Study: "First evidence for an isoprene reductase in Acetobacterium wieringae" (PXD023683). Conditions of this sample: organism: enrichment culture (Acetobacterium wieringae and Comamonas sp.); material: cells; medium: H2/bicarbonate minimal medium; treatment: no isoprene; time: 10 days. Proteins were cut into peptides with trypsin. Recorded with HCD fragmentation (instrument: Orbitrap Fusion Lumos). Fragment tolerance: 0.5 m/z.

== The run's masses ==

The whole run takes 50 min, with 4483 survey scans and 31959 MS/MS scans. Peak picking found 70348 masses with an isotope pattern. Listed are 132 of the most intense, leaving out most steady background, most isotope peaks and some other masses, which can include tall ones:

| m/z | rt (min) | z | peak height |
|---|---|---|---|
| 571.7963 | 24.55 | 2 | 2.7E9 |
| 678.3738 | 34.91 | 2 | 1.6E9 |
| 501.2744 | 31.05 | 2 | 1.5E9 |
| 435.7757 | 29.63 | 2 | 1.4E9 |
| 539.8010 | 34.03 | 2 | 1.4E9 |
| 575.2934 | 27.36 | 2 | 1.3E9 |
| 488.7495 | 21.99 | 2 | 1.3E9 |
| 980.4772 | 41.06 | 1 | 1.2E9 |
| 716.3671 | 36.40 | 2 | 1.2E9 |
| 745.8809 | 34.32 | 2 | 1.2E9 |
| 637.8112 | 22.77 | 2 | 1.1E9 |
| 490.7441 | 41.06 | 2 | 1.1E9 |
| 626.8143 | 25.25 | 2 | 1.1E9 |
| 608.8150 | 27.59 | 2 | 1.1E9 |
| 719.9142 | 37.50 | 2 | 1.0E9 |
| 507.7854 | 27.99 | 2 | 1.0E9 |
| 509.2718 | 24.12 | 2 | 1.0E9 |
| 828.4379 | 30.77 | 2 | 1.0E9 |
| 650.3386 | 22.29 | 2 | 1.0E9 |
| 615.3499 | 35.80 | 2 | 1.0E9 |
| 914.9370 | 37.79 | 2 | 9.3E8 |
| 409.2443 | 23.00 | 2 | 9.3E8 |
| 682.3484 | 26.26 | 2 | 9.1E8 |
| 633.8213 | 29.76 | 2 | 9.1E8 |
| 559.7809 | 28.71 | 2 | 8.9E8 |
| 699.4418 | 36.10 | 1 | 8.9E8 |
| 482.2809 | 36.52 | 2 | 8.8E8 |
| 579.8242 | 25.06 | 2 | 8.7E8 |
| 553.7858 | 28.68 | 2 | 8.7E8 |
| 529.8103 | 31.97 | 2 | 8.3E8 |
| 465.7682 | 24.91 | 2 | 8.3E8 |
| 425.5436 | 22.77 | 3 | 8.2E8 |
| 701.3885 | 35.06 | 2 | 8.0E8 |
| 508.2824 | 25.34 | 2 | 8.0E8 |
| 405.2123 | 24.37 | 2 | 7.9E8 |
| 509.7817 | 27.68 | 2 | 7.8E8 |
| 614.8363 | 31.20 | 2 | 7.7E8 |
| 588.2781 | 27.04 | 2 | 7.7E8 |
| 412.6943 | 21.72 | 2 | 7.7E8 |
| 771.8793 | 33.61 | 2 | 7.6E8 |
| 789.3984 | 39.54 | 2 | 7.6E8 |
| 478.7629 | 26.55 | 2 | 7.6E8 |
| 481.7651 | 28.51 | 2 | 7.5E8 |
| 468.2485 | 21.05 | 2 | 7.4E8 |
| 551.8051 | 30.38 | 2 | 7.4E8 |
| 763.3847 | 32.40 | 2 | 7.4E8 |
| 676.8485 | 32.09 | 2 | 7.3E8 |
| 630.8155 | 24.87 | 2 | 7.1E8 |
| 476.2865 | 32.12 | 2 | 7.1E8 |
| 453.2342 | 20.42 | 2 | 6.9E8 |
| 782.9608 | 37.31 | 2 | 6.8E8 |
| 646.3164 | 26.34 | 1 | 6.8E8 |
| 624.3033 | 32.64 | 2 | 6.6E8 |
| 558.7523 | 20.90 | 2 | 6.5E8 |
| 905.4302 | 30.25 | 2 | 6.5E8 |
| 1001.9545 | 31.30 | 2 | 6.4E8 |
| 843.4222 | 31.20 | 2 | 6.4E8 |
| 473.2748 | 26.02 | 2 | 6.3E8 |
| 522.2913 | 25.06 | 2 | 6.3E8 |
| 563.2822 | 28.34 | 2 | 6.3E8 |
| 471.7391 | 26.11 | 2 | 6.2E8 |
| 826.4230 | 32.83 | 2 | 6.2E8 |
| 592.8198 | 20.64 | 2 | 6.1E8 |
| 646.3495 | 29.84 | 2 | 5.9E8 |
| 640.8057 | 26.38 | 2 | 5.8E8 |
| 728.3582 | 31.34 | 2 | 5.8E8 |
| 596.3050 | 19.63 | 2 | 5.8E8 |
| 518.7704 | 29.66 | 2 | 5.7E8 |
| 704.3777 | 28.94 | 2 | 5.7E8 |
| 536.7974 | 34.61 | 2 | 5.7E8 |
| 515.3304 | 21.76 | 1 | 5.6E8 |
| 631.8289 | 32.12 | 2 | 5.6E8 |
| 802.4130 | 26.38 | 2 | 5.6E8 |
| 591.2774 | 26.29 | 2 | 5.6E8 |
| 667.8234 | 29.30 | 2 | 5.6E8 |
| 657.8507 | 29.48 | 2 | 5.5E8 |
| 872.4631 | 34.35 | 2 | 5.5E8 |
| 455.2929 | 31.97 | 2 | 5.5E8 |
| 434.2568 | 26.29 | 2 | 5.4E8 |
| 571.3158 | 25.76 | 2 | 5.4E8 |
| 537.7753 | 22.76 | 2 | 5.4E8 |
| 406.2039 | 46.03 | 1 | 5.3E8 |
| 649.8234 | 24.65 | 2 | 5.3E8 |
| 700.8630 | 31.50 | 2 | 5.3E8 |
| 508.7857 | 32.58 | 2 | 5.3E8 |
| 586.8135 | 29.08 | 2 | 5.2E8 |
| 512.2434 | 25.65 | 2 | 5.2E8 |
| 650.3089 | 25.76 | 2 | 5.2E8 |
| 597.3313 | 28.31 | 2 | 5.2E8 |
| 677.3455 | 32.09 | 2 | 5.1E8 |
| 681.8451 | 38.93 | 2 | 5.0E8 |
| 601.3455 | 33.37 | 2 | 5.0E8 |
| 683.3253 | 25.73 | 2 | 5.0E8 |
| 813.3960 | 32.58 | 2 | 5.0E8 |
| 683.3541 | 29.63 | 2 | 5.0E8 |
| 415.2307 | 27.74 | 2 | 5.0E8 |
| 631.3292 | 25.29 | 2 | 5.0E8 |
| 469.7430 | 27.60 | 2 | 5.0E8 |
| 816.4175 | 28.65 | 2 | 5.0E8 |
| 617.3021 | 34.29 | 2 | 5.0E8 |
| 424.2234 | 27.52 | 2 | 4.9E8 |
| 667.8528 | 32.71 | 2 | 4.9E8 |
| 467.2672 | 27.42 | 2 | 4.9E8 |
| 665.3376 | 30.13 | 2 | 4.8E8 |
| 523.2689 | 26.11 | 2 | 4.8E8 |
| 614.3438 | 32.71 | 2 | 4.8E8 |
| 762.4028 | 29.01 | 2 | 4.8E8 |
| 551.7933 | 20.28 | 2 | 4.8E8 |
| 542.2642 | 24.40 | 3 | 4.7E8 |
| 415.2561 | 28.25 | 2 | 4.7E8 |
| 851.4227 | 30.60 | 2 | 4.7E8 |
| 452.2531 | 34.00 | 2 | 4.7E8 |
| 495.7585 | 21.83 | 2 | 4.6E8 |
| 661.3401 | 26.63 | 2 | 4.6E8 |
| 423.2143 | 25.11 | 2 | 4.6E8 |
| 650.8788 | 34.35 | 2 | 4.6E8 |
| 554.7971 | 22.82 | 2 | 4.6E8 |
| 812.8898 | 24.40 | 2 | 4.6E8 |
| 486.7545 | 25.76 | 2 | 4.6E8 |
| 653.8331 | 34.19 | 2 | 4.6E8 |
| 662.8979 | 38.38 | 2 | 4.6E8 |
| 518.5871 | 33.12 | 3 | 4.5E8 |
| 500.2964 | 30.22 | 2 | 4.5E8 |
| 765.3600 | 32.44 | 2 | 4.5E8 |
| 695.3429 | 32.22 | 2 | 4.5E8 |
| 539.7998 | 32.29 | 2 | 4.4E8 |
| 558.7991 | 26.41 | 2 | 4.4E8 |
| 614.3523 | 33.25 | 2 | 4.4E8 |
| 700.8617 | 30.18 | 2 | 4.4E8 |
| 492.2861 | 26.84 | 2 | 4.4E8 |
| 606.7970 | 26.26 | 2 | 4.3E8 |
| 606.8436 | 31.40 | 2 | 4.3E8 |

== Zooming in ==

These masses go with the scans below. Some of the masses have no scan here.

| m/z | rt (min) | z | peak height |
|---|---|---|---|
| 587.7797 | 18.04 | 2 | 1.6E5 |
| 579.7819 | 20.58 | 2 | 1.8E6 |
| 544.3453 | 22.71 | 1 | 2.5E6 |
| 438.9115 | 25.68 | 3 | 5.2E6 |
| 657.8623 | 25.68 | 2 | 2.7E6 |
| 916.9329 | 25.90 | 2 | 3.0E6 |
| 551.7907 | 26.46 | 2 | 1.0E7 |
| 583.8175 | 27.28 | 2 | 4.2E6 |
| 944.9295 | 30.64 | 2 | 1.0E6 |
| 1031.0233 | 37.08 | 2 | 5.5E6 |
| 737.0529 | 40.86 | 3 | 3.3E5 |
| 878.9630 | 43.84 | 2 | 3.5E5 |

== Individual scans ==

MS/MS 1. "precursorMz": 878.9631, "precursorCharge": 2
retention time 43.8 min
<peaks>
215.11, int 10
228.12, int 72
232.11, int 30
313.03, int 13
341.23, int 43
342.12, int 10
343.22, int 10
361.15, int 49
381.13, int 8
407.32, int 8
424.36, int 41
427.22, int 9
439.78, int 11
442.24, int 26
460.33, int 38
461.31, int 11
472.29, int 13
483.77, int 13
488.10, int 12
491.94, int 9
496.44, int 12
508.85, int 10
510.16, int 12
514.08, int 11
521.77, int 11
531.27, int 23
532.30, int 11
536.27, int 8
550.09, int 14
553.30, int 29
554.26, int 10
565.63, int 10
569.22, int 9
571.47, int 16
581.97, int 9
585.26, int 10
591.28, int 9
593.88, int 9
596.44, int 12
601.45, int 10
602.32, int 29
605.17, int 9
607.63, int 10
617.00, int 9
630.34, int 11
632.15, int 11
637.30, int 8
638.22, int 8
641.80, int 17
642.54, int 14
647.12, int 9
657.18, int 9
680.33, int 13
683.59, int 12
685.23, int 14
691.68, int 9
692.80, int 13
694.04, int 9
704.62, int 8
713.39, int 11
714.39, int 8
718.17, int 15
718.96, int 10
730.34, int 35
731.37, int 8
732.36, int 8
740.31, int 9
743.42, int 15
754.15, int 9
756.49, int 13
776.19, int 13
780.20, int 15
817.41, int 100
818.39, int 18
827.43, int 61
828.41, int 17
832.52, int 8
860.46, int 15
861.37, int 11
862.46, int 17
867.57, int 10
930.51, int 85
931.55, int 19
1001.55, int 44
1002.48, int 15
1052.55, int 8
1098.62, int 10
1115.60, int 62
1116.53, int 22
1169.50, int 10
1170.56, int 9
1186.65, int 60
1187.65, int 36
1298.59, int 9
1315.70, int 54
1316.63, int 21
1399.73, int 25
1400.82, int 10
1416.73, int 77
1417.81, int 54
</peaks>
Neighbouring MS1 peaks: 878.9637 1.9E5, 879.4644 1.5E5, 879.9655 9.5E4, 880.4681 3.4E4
Top hit: [+43.0058]-ALITEANALSQAAVEGR [90%]
Peak labels: y2-NH3 at 215.11 | b2 at 228.12 | y2 at 232.11 | b3 at 341.23 | y3 at 361.15 | b4 at 442.24 | y4 at 460.33 | y4 13C at 461.31 | y5 at 531.27 | y5 13C at 532.30 | b5-H2O at 553.30 | b5-H2O 13C at 554.26 | y12²⁺ at 593.88 | y6 at 602.32 | y7-NH3 at 713.39 | y7 at 730.34 | y7 13C at 731.37 | b7 or y15-H2O²⁺ at 756.49 | y8 at 817.41 | y8 13C at 818.39 | b8 at 827.43 | b8 13C at 828.41 | y9 at 930.51 | y9 13C at 931.55 | y10 at 1001.55 | y10 13C at 1002.48 | y11 at 1115.60 | y11 13C at 1116.53 | y12 at 1186.65 | y12 13C at 1187.65 | y13-NH3 at 1298.59 | y13 at 1315.70 | y13 13C at 1316.63 | y14 at 1416.73 | y14 13C at 1417.81

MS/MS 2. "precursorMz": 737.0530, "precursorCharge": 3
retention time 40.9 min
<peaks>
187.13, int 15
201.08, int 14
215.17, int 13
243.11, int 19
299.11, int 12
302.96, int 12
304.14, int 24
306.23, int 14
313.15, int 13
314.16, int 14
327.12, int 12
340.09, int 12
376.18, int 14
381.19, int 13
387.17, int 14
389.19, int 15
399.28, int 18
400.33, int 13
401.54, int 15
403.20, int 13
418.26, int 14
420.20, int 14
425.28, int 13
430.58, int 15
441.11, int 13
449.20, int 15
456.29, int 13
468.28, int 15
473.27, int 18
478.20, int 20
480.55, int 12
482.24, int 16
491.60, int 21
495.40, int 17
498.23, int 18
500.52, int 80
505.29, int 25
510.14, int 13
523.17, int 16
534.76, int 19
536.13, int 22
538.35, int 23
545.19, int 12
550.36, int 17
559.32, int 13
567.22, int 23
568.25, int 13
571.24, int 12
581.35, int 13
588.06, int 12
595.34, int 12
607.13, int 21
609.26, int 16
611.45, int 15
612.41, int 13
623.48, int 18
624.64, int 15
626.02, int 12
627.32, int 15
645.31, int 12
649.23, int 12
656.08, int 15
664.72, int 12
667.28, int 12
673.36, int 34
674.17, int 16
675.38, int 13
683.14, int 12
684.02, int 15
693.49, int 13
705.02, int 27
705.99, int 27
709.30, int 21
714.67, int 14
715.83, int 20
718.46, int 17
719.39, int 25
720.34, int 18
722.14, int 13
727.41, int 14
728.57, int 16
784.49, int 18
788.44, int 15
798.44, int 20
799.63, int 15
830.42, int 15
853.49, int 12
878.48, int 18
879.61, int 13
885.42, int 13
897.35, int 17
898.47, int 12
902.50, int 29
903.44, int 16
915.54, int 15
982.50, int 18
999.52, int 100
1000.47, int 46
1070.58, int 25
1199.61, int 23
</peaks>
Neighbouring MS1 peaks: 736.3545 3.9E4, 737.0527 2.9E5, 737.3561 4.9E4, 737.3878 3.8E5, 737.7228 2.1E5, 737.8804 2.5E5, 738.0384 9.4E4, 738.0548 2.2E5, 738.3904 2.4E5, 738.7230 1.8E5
Top hit: ITANLVADVLEAPNDEANLAR [99%]
Peak labels: a2 at 187.13 | b2 at 215.17 | y4-NH3 at 456.29 | y4 at 473.27 | y9²⁺ at 500.52 | b6-NH3 at 595.34 | y6 at 673.36 | y6 13C at 674.17 | y7 at 788.44 | b8 at 798.44 | y8-NH3 at 885.42 | y8 at 902.50 | y8 13C at 903.44 | b19²⁺ or y9-NH3 at 982.50 | y9 at 999.52 | y9 13C at 1000.47 | y10 at 1070.58 | y11 at 1199.61

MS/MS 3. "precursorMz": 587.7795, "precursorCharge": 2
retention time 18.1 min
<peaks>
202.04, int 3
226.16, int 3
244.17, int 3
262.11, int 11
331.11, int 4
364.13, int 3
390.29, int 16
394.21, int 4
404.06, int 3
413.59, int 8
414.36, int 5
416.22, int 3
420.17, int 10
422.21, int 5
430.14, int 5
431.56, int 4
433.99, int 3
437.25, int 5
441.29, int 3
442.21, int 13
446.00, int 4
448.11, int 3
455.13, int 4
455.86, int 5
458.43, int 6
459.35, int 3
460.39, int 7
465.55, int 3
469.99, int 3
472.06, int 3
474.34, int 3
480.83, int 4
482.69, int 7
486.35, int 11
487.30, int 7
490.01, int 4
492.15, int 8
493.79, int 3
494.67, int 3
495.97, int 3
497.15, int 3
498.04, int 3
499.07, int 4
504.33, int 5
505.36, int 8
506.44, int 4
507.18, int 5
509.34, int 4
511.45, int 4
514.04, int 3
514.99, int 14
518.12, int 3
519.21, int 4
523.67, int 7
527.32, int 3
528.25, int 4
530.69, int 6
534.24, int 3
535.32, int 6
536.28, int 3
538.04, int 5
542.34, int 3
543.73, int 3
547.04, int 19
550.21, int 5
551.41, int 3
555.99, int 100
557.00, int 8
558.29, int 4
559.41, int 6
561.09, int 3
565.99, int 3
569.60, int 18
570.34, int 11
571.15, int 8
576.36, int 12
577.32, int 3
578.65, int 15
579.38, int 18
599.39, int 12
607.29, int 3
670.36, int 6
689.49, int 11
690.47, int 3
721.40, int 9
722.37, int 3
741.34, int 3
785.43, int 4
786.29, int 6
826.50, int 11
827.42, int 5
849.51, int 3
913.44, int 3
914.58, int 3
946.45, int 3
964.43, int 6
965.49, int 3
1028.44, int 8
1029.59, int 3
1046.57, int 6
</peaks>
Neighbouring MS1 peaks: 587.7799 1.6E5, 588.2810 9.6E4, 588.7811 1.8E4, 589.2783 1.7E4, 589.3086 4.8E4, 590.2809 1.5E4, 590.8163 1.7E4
Top hit: GGSM[+15.9949]HIADKDK [99%]
Peak labels: y2 at 262.11 | b4-H2O at 331.11 | y3 at 390.29 | b5 at 486.35 | y4 at 505.36 | b10²⁺ at 514.99 | y5-H2O at 558.29 | y5 at 576.36 | y5 13C at 577.32 | precursor-H2O²⁺ at 578.65 | b6 at 599.39 | b7 at 670.36 | y6 at 689.49 | y6 13C at 690.47 | b8 at 785.43 | y7 at 826.50 | y7 13C at 827.42 | b9 at 913.44 | b10 at 1028.44 | b10 13C at 1029.59

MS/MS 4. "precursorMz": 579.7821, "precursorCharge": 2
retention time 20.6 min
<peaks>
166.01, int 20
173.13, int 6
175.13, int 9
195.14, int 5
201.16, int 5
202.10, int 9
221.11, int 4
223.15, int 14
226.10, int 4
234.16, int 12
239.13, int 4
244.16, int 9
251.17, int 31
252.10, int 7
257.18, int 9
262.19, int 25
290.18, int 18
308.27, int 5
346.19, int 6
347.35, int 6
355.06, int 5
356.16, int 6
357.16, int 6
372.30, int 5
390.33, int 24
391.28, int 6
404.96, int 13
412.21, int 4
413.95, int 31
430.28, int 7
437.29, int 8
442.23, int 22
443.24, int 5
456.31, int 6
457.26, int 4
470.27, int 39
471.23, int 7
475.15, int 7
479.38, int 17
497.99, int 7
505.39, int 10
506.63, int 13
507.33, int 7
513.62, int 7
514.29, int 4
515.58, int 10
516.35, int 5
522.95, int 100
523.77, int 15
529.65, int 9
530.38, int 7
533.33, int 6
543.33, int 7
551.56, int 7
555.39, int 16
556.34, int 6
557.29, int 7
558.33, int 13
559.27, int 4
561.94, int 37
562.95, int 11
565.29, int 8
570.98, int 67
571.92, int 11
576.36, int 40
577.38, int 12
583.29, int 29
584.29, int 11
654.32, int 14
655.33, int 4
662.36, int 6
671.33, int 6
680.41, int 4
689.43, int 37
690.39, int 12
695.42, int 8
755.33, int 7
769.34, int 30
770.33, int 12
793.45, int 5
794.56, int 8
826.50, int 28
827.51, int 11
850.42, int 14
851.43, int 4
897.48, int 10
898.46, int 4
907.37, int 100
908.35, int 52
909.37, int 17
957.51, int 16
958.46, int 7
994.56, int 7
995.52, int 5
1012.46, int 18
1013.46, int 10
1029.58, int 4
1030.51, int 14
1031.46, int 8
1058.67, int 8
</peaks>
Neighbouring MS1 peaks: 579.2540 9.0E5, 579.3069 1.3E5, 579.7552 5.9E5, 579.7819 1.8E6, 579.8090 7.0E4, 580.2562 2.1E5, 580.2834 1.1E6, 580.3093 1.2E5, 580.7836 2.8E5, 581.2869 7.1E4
Against scan 3, the neutral mass is about 15.99 Da lighter. The peaks in common include that scan's y2, y3, y4, y5, y6 and y7. Shifted by that mass: that scan's b5 to 470.27, b6 to 583.29, b7 to 654.32, b8 to 769.34, b9 to 897.48.
Top hit: GGSMHIADKDK [99%]
Peak labels: b3 at 202.10 | y2-H2O at 244.16 | y2 at 262.19 | y3-H2O at 372.30 | y3 at 390.33 | y3 13C at 391.28 | y7²⁺ at 413.95 | a5 at 442.23 | b5 at 470.27 | b5 13C at 471.23 | y8²⁺ at 479.38 | y4 at 505.39 | y9²⁺ at 522.95 | y5-H2O at 558.33 | b6-H2O at 565.29 | precursor-H2O²⁺ at 570.98 | y5 at 576.36 | y5 13C at 577.38 | b6 at 583.29 | b6 13C at 584.29 | b7 at 654.32 | b7 13C at 655.33 | y6-H2O at 671.33 | y6 at 689.43 | y6 13C at 690.39 | b8 at 769.34 | b8 13C at 770.33 | y7 at 826.50 | y7 13C at 827.51 | b9 at 897.48 | b9 13C at 898.46 | y8 at 957.51 | y8 13C at 958.46 | b10-H2O at 994.56 | b10 at 1012.46 | b10 13C at 1013.46

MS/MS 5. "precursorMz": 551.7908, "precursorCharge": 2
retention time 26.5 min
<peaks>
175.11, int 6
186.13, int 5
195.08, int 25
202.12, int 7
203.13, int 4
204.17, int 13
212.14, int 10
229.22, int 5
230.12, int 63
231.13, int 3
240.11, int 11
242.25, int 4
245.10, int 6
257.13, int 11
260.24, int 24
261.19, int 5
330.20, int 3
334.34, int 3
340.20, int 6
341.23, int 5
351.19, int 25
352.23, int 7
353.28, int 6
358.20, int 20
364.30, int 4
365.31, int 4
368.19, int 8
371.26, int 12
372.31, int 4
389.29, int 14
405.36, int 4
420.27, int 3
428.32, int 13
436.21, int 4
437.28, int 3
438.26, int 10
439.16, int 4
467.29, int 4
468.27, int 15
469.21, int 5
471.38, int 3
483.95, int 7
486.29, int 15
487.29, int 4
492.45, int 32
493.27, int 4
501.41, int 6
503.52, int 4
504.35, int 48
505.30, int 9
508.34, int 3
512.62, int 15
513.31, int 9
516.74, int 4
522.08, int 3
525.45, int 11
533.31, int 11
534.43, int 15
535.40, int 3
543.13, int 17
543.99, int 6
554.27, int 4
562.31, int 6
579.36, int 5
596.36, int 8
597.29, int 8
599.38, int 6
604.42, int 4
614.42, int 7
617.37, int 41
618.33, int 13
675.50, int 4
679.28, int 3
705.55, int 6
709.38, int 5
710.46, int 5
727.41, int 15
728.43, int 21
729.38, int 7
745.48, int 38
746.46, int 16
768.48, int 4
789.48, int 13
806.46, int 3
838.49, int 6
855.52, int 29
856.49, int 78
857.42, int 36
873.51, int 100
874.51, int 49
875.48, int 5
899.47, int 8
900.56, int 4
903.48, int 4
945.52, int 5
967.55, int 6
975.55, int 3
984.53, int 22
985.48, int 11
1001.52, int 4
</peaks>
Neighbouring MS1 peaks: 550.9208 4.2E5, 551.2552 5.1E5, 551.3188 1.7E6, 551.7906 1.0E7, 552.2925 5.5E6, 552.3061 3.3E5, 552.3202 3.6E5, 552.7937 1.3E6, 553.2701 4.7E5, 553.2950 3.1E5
Top hit: TQQQLDELK [99%]
Peak labels: a2 at 202.12 | b2-H2O at 212.14 | b2 at 230.12 | y2-H2O at 242.25 | y2 at 260.24 | a3 at 330.20 | b3-H2O at 340.20 | b3 at 358.20 | y3-H2O at 371.26 | y3 at 389.29 | b4-H2O at 468.27 | b4 at 486.29 | y8-H2O²⁺ at 492.45 | y4 at 504.35 | y4 13C at 505.30 | y5 at 617.37 | y5 13C at 618.33 | y6-H2O at 727.41 | y6-NH3 at 728.43 | y6-NH3 13C at 729.38 | y6 at 745.48 | y6 13C at 746.46 | y7-H2O at 855.52 | y7-NH3 at 856.49 | y7-NH3 13C at 857.42 | y7 at 873.51 | y7 13C at 874.51 | y8-NH3 at 984.53 | y8-NH3 13C at 985.48 | y8 at 1001.52

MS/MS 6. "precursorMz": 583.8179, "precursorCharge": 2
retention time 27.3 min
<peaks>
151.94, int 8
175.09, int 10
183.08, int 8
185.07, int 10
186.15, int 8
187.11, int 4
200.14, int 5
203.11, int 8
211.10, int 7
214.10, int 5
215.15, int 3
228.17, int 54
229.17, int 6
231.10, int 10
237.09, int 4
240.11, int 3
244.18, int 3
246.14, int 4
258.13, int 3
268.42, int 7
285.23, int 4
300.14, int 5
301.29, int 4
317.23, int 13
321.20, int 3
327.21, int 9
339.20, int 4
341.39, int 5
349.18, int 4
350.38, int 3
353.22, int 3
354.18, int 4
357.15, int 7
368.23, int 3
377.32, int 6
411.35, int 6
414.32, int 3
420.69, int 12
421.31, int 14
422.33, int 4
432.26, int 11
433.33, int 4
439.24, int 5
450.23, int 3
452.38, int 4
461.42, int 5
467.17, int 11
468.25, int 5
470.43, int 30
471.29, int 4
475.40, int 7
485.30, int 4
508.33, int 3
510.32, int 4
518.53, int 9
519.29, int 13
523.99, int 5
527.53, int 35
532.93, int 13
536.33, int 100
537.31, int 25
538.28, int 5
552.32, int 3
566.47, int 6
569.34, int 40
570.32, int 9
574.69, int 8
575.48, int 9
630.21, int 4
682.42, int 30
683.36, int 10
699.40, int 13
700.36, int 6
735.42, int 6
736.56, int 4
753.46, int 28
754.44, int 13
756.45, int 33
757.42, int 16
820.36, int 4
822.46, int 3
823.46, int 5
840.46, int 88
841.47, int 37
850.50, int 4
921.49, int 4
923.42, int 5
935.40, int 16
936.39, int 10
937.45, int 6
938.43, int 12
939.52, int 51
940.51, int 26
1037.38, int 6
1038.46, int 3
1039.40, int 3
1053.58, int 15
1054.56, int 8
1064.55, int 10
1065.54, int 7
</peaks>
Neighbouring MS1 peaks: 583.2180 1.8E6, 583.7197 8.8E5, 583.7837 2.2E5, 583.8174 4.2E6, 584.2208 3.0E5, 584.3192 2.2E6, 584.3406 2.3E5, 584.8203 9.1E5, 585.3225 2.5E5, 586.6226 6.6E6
Top hit: INVSALHDAAR [99%]
Peak labels: y1 at 175.09 | a2 at 200.14 | b2-NH3 at 211.10 | b2 at 228.17 | y2 at 246.14 | y3 at 317.23 | b3 at 327.21 | y8²⁺ at 420.69 | y4 at 432.26 | y4 13C at 433.33 | y9²⁺ at 470.43 | b5 at 485.30 | y10²⁺ at 527.53 | y5-NH3 at 552.32 | y5 at 569.34 | y5 13C at 570.32 | precursor-H2O²⁺ at 574.69 | y6 at 682.42 | y6 13C at 683.36 | y7 at 753.46 | y7 13C at 754.44 | y8-NH3 at 823.46 | y8 at 840.46 | y8 13C at 841.47 | b8 at 850.50 | y9 at 939.52 | y9 13C at 940.51 | y10 at 1053.58 | y10 13C at 1054.56

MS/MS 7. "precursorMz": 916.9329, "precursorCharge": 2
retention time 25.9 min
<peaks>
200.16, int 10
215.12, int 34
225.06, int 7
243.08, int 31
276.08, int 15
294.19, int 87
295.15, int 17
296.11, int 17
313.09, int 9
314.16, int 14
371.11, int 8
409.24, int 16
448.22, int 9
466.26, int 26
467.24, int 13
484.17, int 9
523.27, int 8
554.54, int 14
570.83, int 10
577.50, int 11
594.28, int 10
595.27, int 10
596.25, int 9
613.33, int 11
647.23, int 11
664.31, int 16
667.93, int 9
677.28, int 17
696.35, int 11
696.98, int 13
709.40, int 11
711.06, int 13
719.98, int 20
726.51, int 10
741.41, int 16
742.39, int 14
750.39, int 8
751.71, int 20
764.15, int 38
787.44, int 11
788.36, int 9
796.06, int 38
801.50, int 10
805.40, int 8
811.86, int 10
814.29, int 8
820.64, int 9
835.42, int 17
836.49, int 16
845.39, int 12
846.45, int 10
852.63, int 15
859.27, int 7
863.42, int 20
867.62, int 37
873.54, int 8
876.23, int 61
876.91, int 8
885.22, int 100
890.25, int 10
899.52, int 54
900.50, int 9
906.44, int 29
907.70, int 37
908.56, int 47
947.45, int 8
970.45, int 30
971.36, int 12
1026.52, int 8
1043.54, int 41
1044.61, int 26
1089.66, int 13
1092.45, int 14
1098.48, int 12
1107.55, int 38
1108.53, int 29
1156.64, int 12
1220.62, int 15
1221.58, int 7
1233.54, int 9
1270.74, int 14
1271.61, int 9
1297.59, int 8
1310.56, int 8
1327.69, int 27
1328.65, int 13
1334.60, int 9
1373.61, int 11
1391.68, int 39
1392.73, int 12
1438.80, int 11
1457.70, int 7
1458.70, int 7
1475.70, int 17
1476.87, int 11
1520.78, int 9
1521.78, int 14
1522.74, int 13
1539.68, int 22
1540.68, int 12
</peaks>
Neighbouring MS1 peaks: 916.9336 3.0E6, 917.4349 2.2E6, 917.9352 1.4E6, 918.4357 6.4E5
Top hit: ELAQGNLHTQM[+15.9949]QGDFK [99%]
Peak labels: a2 at 215.12 | b2-H2O at 225.06 | b2 at 243.08 | y2 at 294.19 | b3 at 314.16 | y3 at 409.24 | y4-H2O at 448.22 | y4 at 466.26 | y5 at 594.28 | b6 at 613.33 | y11²⁺ at 667.93 | y12²⁺ at 696.35 | b7-NH3 at 709.40 | b7 at 726.51 | y6 at 741.41 | y14²⁺ at 796.06 | b8-H2O at 845.39 | y15²⁺ at 852.63 | b8 at 863.42 | precursor-H2O²⁺ at 907.70 | b9-NH3 at 947.45 | y8 at 970.45 | y8 13C at 971.36 | b10 at 1092.45 | y9 at 1107.55 | y9 13C at 1108.53 | y10 at 1220.62 | y11 at 1334.60 | y12-H2O at 1373.61 | y12 at 1391.68 | y12 13C at 1392.73 | b14-H2O at 1521.78 | b14-H2O 13C at 1522.74 | b14 at 1539.68 | b14 13C at 1540.68

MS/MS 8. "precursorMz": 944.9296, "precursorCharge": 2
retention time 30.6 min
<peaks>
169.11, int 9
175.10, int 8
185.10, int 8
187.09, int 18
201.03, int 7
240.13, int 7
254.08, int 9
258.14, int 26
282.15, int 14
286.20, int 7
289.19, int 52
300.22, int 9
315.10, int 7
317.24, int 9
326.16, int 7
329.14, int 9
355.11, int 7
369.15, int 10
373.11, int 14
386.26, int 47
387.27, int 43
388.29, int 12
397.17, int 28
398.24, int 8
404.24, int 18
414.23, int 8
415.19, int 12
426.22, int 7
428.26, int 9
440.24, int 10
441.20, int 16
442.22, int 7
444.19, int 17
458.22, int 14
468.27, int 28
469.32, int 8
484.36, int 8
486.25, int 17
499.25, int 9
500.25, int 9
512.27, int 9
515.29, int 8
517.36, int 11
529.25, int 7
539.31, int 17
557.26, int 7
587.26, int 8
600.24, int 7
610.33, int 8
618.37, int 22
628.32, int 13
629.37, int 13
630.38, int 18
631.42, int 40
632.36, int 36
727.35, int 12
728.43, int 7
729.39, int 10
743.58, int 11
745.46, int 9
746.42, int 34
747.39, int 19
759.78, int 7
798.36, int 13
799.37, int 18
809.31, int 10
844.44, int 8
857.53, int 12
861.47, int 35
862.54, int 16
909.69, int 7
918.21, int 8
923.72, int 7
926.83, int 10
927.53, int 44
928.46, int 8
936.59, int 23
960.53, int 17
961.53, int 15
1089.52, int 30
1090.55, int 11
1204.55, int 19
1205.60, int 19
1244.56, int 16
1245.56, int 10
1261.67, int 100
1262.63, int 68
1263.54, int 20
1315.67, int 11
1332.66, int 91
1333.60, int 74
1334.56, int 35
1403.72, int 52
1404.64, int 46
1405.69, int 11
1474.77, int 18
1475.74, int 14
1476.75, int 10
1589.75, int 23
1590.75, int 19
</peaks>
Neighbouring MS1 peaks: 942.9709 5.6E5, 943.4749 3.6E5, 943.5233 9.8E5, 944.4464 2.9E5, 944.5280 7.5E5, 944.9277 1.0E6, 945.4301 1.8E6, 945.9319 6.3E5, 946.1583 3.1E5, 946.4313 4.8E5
Top hit: EGIDAAAGDEVDQTIDNR [99%]
Peak labels: b2-H2O at 169.11 | y1 at 175.10 | b2 at 187.09 | b3-H2O at 282.15 | y2 at 289.19 | b3 at 300.22 | y3-H2O at 386.26 | b4-H2O at 397.17 | b4-H2O 13C at 398.24 | y3 at 404.24 | b4 at 415.19 | a5 at 458.22 | b5-H2O at 468.27 | b5-H2O 13C at 469.32 | b5 at 486.25 | y4 at 517.36 | a6 at 529.25 | b6-H2O at 539.31 | b6 at 557.26 | b7-H2O at 610.33 | y5 at 618.37 | b7 at 628.32 | y11²⁺ at 631.42 | y6-NH3 at 729.39 | y6 at 746.42 | y6 13C at 747.39 | y7-NH3 at 844.44 | y7 at 861.47 | y7 13C at 862.54 | y8 at 960.53 | y9 at 1089.52 | y9 13C at 1090.55 | y10 at 1204.55 | y11-NH3 at 1244.56 | y11-NH3 13C at 1245.56 | y11 at 1261.67 | y11 13C at 1262.63 | y12 at 1332.66 | y12 13C at 1333.60 | y13 at 1403.72 | y13 13C at 1404.64 | y14 at 1474.77 | y14 13C at 1475.74 | y15 at 1589.75 | y15 13C at 1590.75

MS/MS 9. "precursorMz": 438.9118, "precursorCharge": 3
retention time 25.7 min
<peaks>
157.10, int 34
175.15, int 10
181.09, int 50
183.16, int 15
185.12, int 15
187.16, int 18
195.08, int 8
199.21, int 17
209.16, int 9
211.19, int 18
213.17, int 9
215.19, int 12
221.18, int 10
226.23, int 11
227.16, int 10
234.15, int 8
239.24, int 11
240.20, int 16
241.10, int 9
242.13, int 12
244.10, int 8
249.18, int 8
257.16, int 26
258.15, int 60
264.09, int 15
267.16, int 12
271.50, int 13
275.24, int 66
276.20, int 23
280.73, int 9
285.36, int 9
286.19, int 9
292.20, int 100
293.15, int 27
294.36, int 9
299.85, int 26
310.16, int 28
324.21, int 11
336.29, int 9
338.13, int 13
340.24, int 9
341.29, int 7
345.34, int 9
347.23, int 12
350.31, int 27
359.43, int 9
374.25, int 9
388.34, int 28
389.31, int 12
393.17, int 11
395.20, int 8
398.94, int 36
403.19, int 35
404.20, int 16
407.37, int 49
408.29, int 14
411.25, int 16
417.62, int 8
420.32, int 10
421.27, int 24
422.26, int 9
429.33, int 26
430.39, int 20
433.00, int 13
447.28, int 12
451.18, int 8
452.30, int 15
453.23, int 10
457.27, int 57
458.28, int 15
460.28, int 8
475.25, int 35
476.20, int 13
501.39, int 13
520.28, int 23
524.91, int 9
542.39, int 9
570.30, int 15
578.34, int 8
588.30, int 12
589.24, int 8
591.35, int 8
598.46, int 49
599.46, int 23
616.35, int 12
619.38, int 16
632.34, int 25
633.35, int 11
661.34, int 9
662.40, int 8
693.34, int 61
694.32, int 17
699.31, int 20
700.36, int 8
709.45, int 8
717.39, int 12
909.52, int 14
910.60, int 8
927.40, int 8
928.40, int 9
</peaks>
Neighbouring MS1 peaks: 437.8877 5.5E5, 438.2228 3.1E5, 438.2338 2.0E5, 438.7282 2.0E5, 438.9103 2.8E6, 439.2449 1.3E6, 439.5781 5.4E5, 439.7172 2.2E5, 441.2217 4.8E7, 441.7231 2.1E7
Top hit: EHAHIEPIIQK [99%]
Peak labels: y3²⁺ at 195.08 | b2-H2O at 249.18 | b2 at 267.16 | y2 at 275.24 | y5²⁺ at 299.85 | a3 or b8³⁺ at 310.16 | b3 at 338.13 | b6²⁺ at 359.43 | y3 at 388.34 | b7-H2O²⁺ at 398.94 | b4-H2O at 457.27 | b4-H2O 13C at 458.28 | b4 at 475.25 | b4 13C at 476.20 | y4 at 501.39 | y9²⁺ at 524.91 | b5 at 588.30 | y5 at 598.46 | y5 13C at 599.46 | b6 at 717.39 | b8 at 927.40

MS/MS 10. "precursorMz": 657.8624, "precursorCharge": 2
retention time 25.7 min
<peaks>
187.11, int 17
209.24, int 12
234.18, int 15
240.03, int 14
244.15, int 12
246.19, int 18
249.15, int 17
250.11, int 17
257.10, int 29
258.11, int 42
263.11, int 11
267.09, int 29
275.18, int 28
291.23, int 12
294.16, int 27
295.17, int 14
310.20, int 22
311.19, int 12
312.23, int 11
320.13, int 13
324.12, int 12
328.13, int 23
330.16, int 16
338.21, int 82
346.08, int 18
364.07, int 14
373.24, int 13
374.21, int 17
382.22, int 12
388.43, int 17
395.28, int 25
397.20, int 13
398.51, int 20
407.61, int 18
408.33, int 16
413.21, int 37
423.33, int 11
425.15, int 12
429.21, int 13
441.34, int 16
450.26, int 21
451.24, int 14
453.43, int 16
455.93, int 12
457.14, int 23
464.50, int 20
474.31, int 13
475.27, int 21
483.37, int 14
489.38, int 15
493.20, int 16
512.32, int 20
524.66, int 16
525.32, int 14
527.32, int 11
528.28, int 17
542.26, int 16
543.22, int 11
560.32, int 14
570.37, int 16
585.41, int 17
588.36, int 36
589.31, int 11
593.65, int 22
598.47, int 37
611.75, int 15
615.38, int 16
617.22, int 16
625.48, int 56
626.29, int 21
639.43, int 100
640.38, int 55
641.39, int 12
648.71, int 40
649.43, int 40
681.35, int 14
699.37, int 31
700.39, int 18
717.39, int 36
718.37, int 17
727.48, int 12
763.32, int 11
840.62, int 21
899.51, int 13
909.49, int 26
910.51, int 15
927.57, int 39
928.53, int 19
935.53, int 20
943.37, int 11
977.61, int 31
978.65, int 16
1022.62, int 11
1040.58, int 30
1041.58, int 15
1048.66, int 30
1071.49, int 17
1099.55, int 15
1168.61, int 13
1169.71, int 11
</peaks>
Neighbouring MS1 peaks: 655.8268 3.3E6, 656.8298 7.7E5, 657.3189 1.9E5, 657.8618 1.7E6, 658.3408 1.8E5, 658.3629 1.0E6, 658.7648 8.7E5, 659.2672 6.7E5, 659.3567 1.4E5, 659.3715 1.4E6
Same neutral mass as scan 9, at another charge and at about the same time. Recurring here: scan 9's b3, b4, b5, b6, b8, y2, y3 and y5.
Top hit: EHAHIEPIIQK [99%]
Peak labels: b2-H2O at 249.15 | b2 at 267.09 | y2 at 275.18 | a3 at 310.20 | b3-H2O at 320.13 | b3 at 338.21 | y3 at 388.43 | b4 at 475.27 | y4-H2O at 483.37 | y8²⁺ at 489.38 | b5-H2O at 570.37 | b5 at 588.36 | b5 13C at 589.31 | y5 at 598.47 | precursor-H2O²⁺ at 648.71 | b6-H2O at 699.37 | b6-H2O 13C at 700.39 | b6 at 717.39 | b6 13C at 718.37 | y6 at 727.48 | y7 at 840.62 | b8-H2O at 909.49 | b8-H2O 13C at 910.51 | b8 at 927.57 | b8 13C at 928.53 | y8 at 977.61 | y8 13C at 978.65 | b9-H2O at 1022.62 | b9 at 1040.58 | b9 13C at 1041.58 | y9 at 1048.66 | b10 at 1168.61 | b10 13C at 1169.71

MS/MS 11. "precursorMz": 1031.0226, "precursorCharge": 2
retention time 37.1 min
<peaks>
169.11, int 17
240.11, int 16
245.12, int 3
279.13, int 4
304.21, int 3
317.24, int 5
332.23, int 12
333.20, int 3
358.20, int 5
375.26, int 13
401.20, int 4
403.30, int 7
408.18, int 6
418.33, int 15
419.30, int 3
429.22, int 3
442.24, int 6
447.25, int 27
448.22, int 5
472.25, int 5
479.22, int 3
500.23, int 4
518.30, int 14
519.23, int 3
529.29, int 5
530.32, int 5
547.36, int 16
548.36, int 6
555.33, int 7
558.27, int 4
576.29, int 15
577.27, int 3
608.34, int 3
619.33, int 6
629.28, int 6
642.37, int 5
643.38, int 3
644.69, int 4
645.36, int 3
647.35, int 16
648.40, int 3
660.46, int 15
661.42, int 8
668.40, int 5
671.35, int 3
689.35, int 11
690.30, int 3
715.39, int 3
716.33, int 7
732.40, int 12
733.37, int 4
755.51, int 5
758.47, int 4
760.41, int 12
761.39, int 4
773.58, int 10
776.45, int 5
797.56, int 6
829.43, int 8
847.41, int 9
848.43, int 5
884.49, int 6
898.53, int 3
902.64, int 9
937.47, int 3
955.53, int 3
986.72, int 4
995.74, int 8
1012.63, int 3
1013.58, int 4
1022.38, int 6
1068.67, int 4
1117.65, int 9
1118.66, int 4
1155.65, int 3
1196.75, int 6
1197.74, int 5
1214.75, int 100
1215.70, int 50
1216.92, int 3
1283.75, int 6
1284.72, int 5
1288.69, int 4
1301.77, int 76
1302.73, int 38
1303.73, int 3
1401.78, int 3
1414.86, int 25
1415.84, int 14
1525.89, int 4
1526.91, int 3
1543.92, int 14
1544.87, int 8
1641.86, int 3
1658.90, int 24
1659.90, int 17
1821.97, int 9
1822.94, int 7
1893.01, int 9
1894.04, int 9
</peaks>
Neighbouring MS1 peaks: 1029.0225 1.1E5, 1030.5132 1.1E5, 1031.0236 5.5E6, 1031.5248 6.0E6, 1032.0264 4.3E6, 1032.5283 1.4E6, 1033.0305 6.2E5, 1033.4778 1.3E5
Top hit: APAYDELSPSQELLETGIK [99%]
Peak labels: b2 at 169.11 | b3 at 240.11 | y3 at 317.24 | a4 at 375.26 | b4 at 403.30 | y4 at 418.33 | y4 13C at 419.30 | b5-H2O at 500.23 | b5 at 518.30 | b5 13C at 519.23 | y5-H2O at 529.29 | y5-NH3 at 530.32 | y5 at 547.36 | y5 13C at 548.36 | a6 at 619.33 | b6-H2O at 629.28 | b6 at 647.35 | b6 13C at 648.40 | y6 at 660.46 | y6 13C at 661.42 | a7 at 732.40 | y7-H2O at 755.51 | b7 at 760.41 | b7 13C at 761.39 | y7 at 773.58 | b8-H2O at 829.43 | b8 at 847.41 | b8 13C at 848.43 | y8-H2O at 884.49 | y8 at 902.64 | y18²⁺ at 995.74 | y9-H2O at 1012.63 | y10 at 1117.65 | y10 13C at 1118.66 | y11-H2O at 1196.75 | y11 at 1214.75 | y11 13C at 1215.70 | y12-H2O at 1283.75 | b12 at 1288.69 | y12 at 1301.77 | y12 13C at 1302.73 | b13 at 1401.78 | y13 at 1414.86 | y13 13C at 1415.84 | y14-H2O at 1525.89 | y14 at 1543.92 | y14 13C at 1544.87 | y15-NH3 at 1641.86 | y15 at 1658.90 | y15 13C at 1659.90 | y16 at 1821.97 | y16 13C at 1822.94 | y17 at 1893.01 | y17 13C at 1894.04

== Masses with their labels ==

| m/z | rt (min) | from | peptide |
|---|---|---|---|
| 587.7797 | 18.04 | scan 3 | GGSM[+15.9949]HIADKDK |
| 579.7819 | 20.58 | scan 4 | GGSMHIADKDK |
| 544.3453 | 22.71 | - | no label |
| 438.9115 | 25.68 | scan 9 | EHAHIEPIIQK |
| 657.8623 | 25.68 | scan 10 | EHAHIEPIIQK |
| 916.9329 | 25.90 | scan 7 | ELAQGNLHTQM[+15.9949]QGDFK |
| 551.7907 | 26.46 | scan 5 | TQQQLDELK |
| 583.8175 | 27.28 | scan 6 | INVSALHDAAR |
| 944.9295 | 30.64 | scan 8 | EGIDAAAGDEVDQTIDNR |
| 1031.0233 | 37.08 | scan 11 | APAYDELSPSQELLETGIK |
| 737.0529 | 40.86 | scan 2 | ITANLVADVLEAPNDEANLAR |
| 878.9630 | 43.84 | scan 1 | [+43.0058]-ALITEANALSQAAVEGR |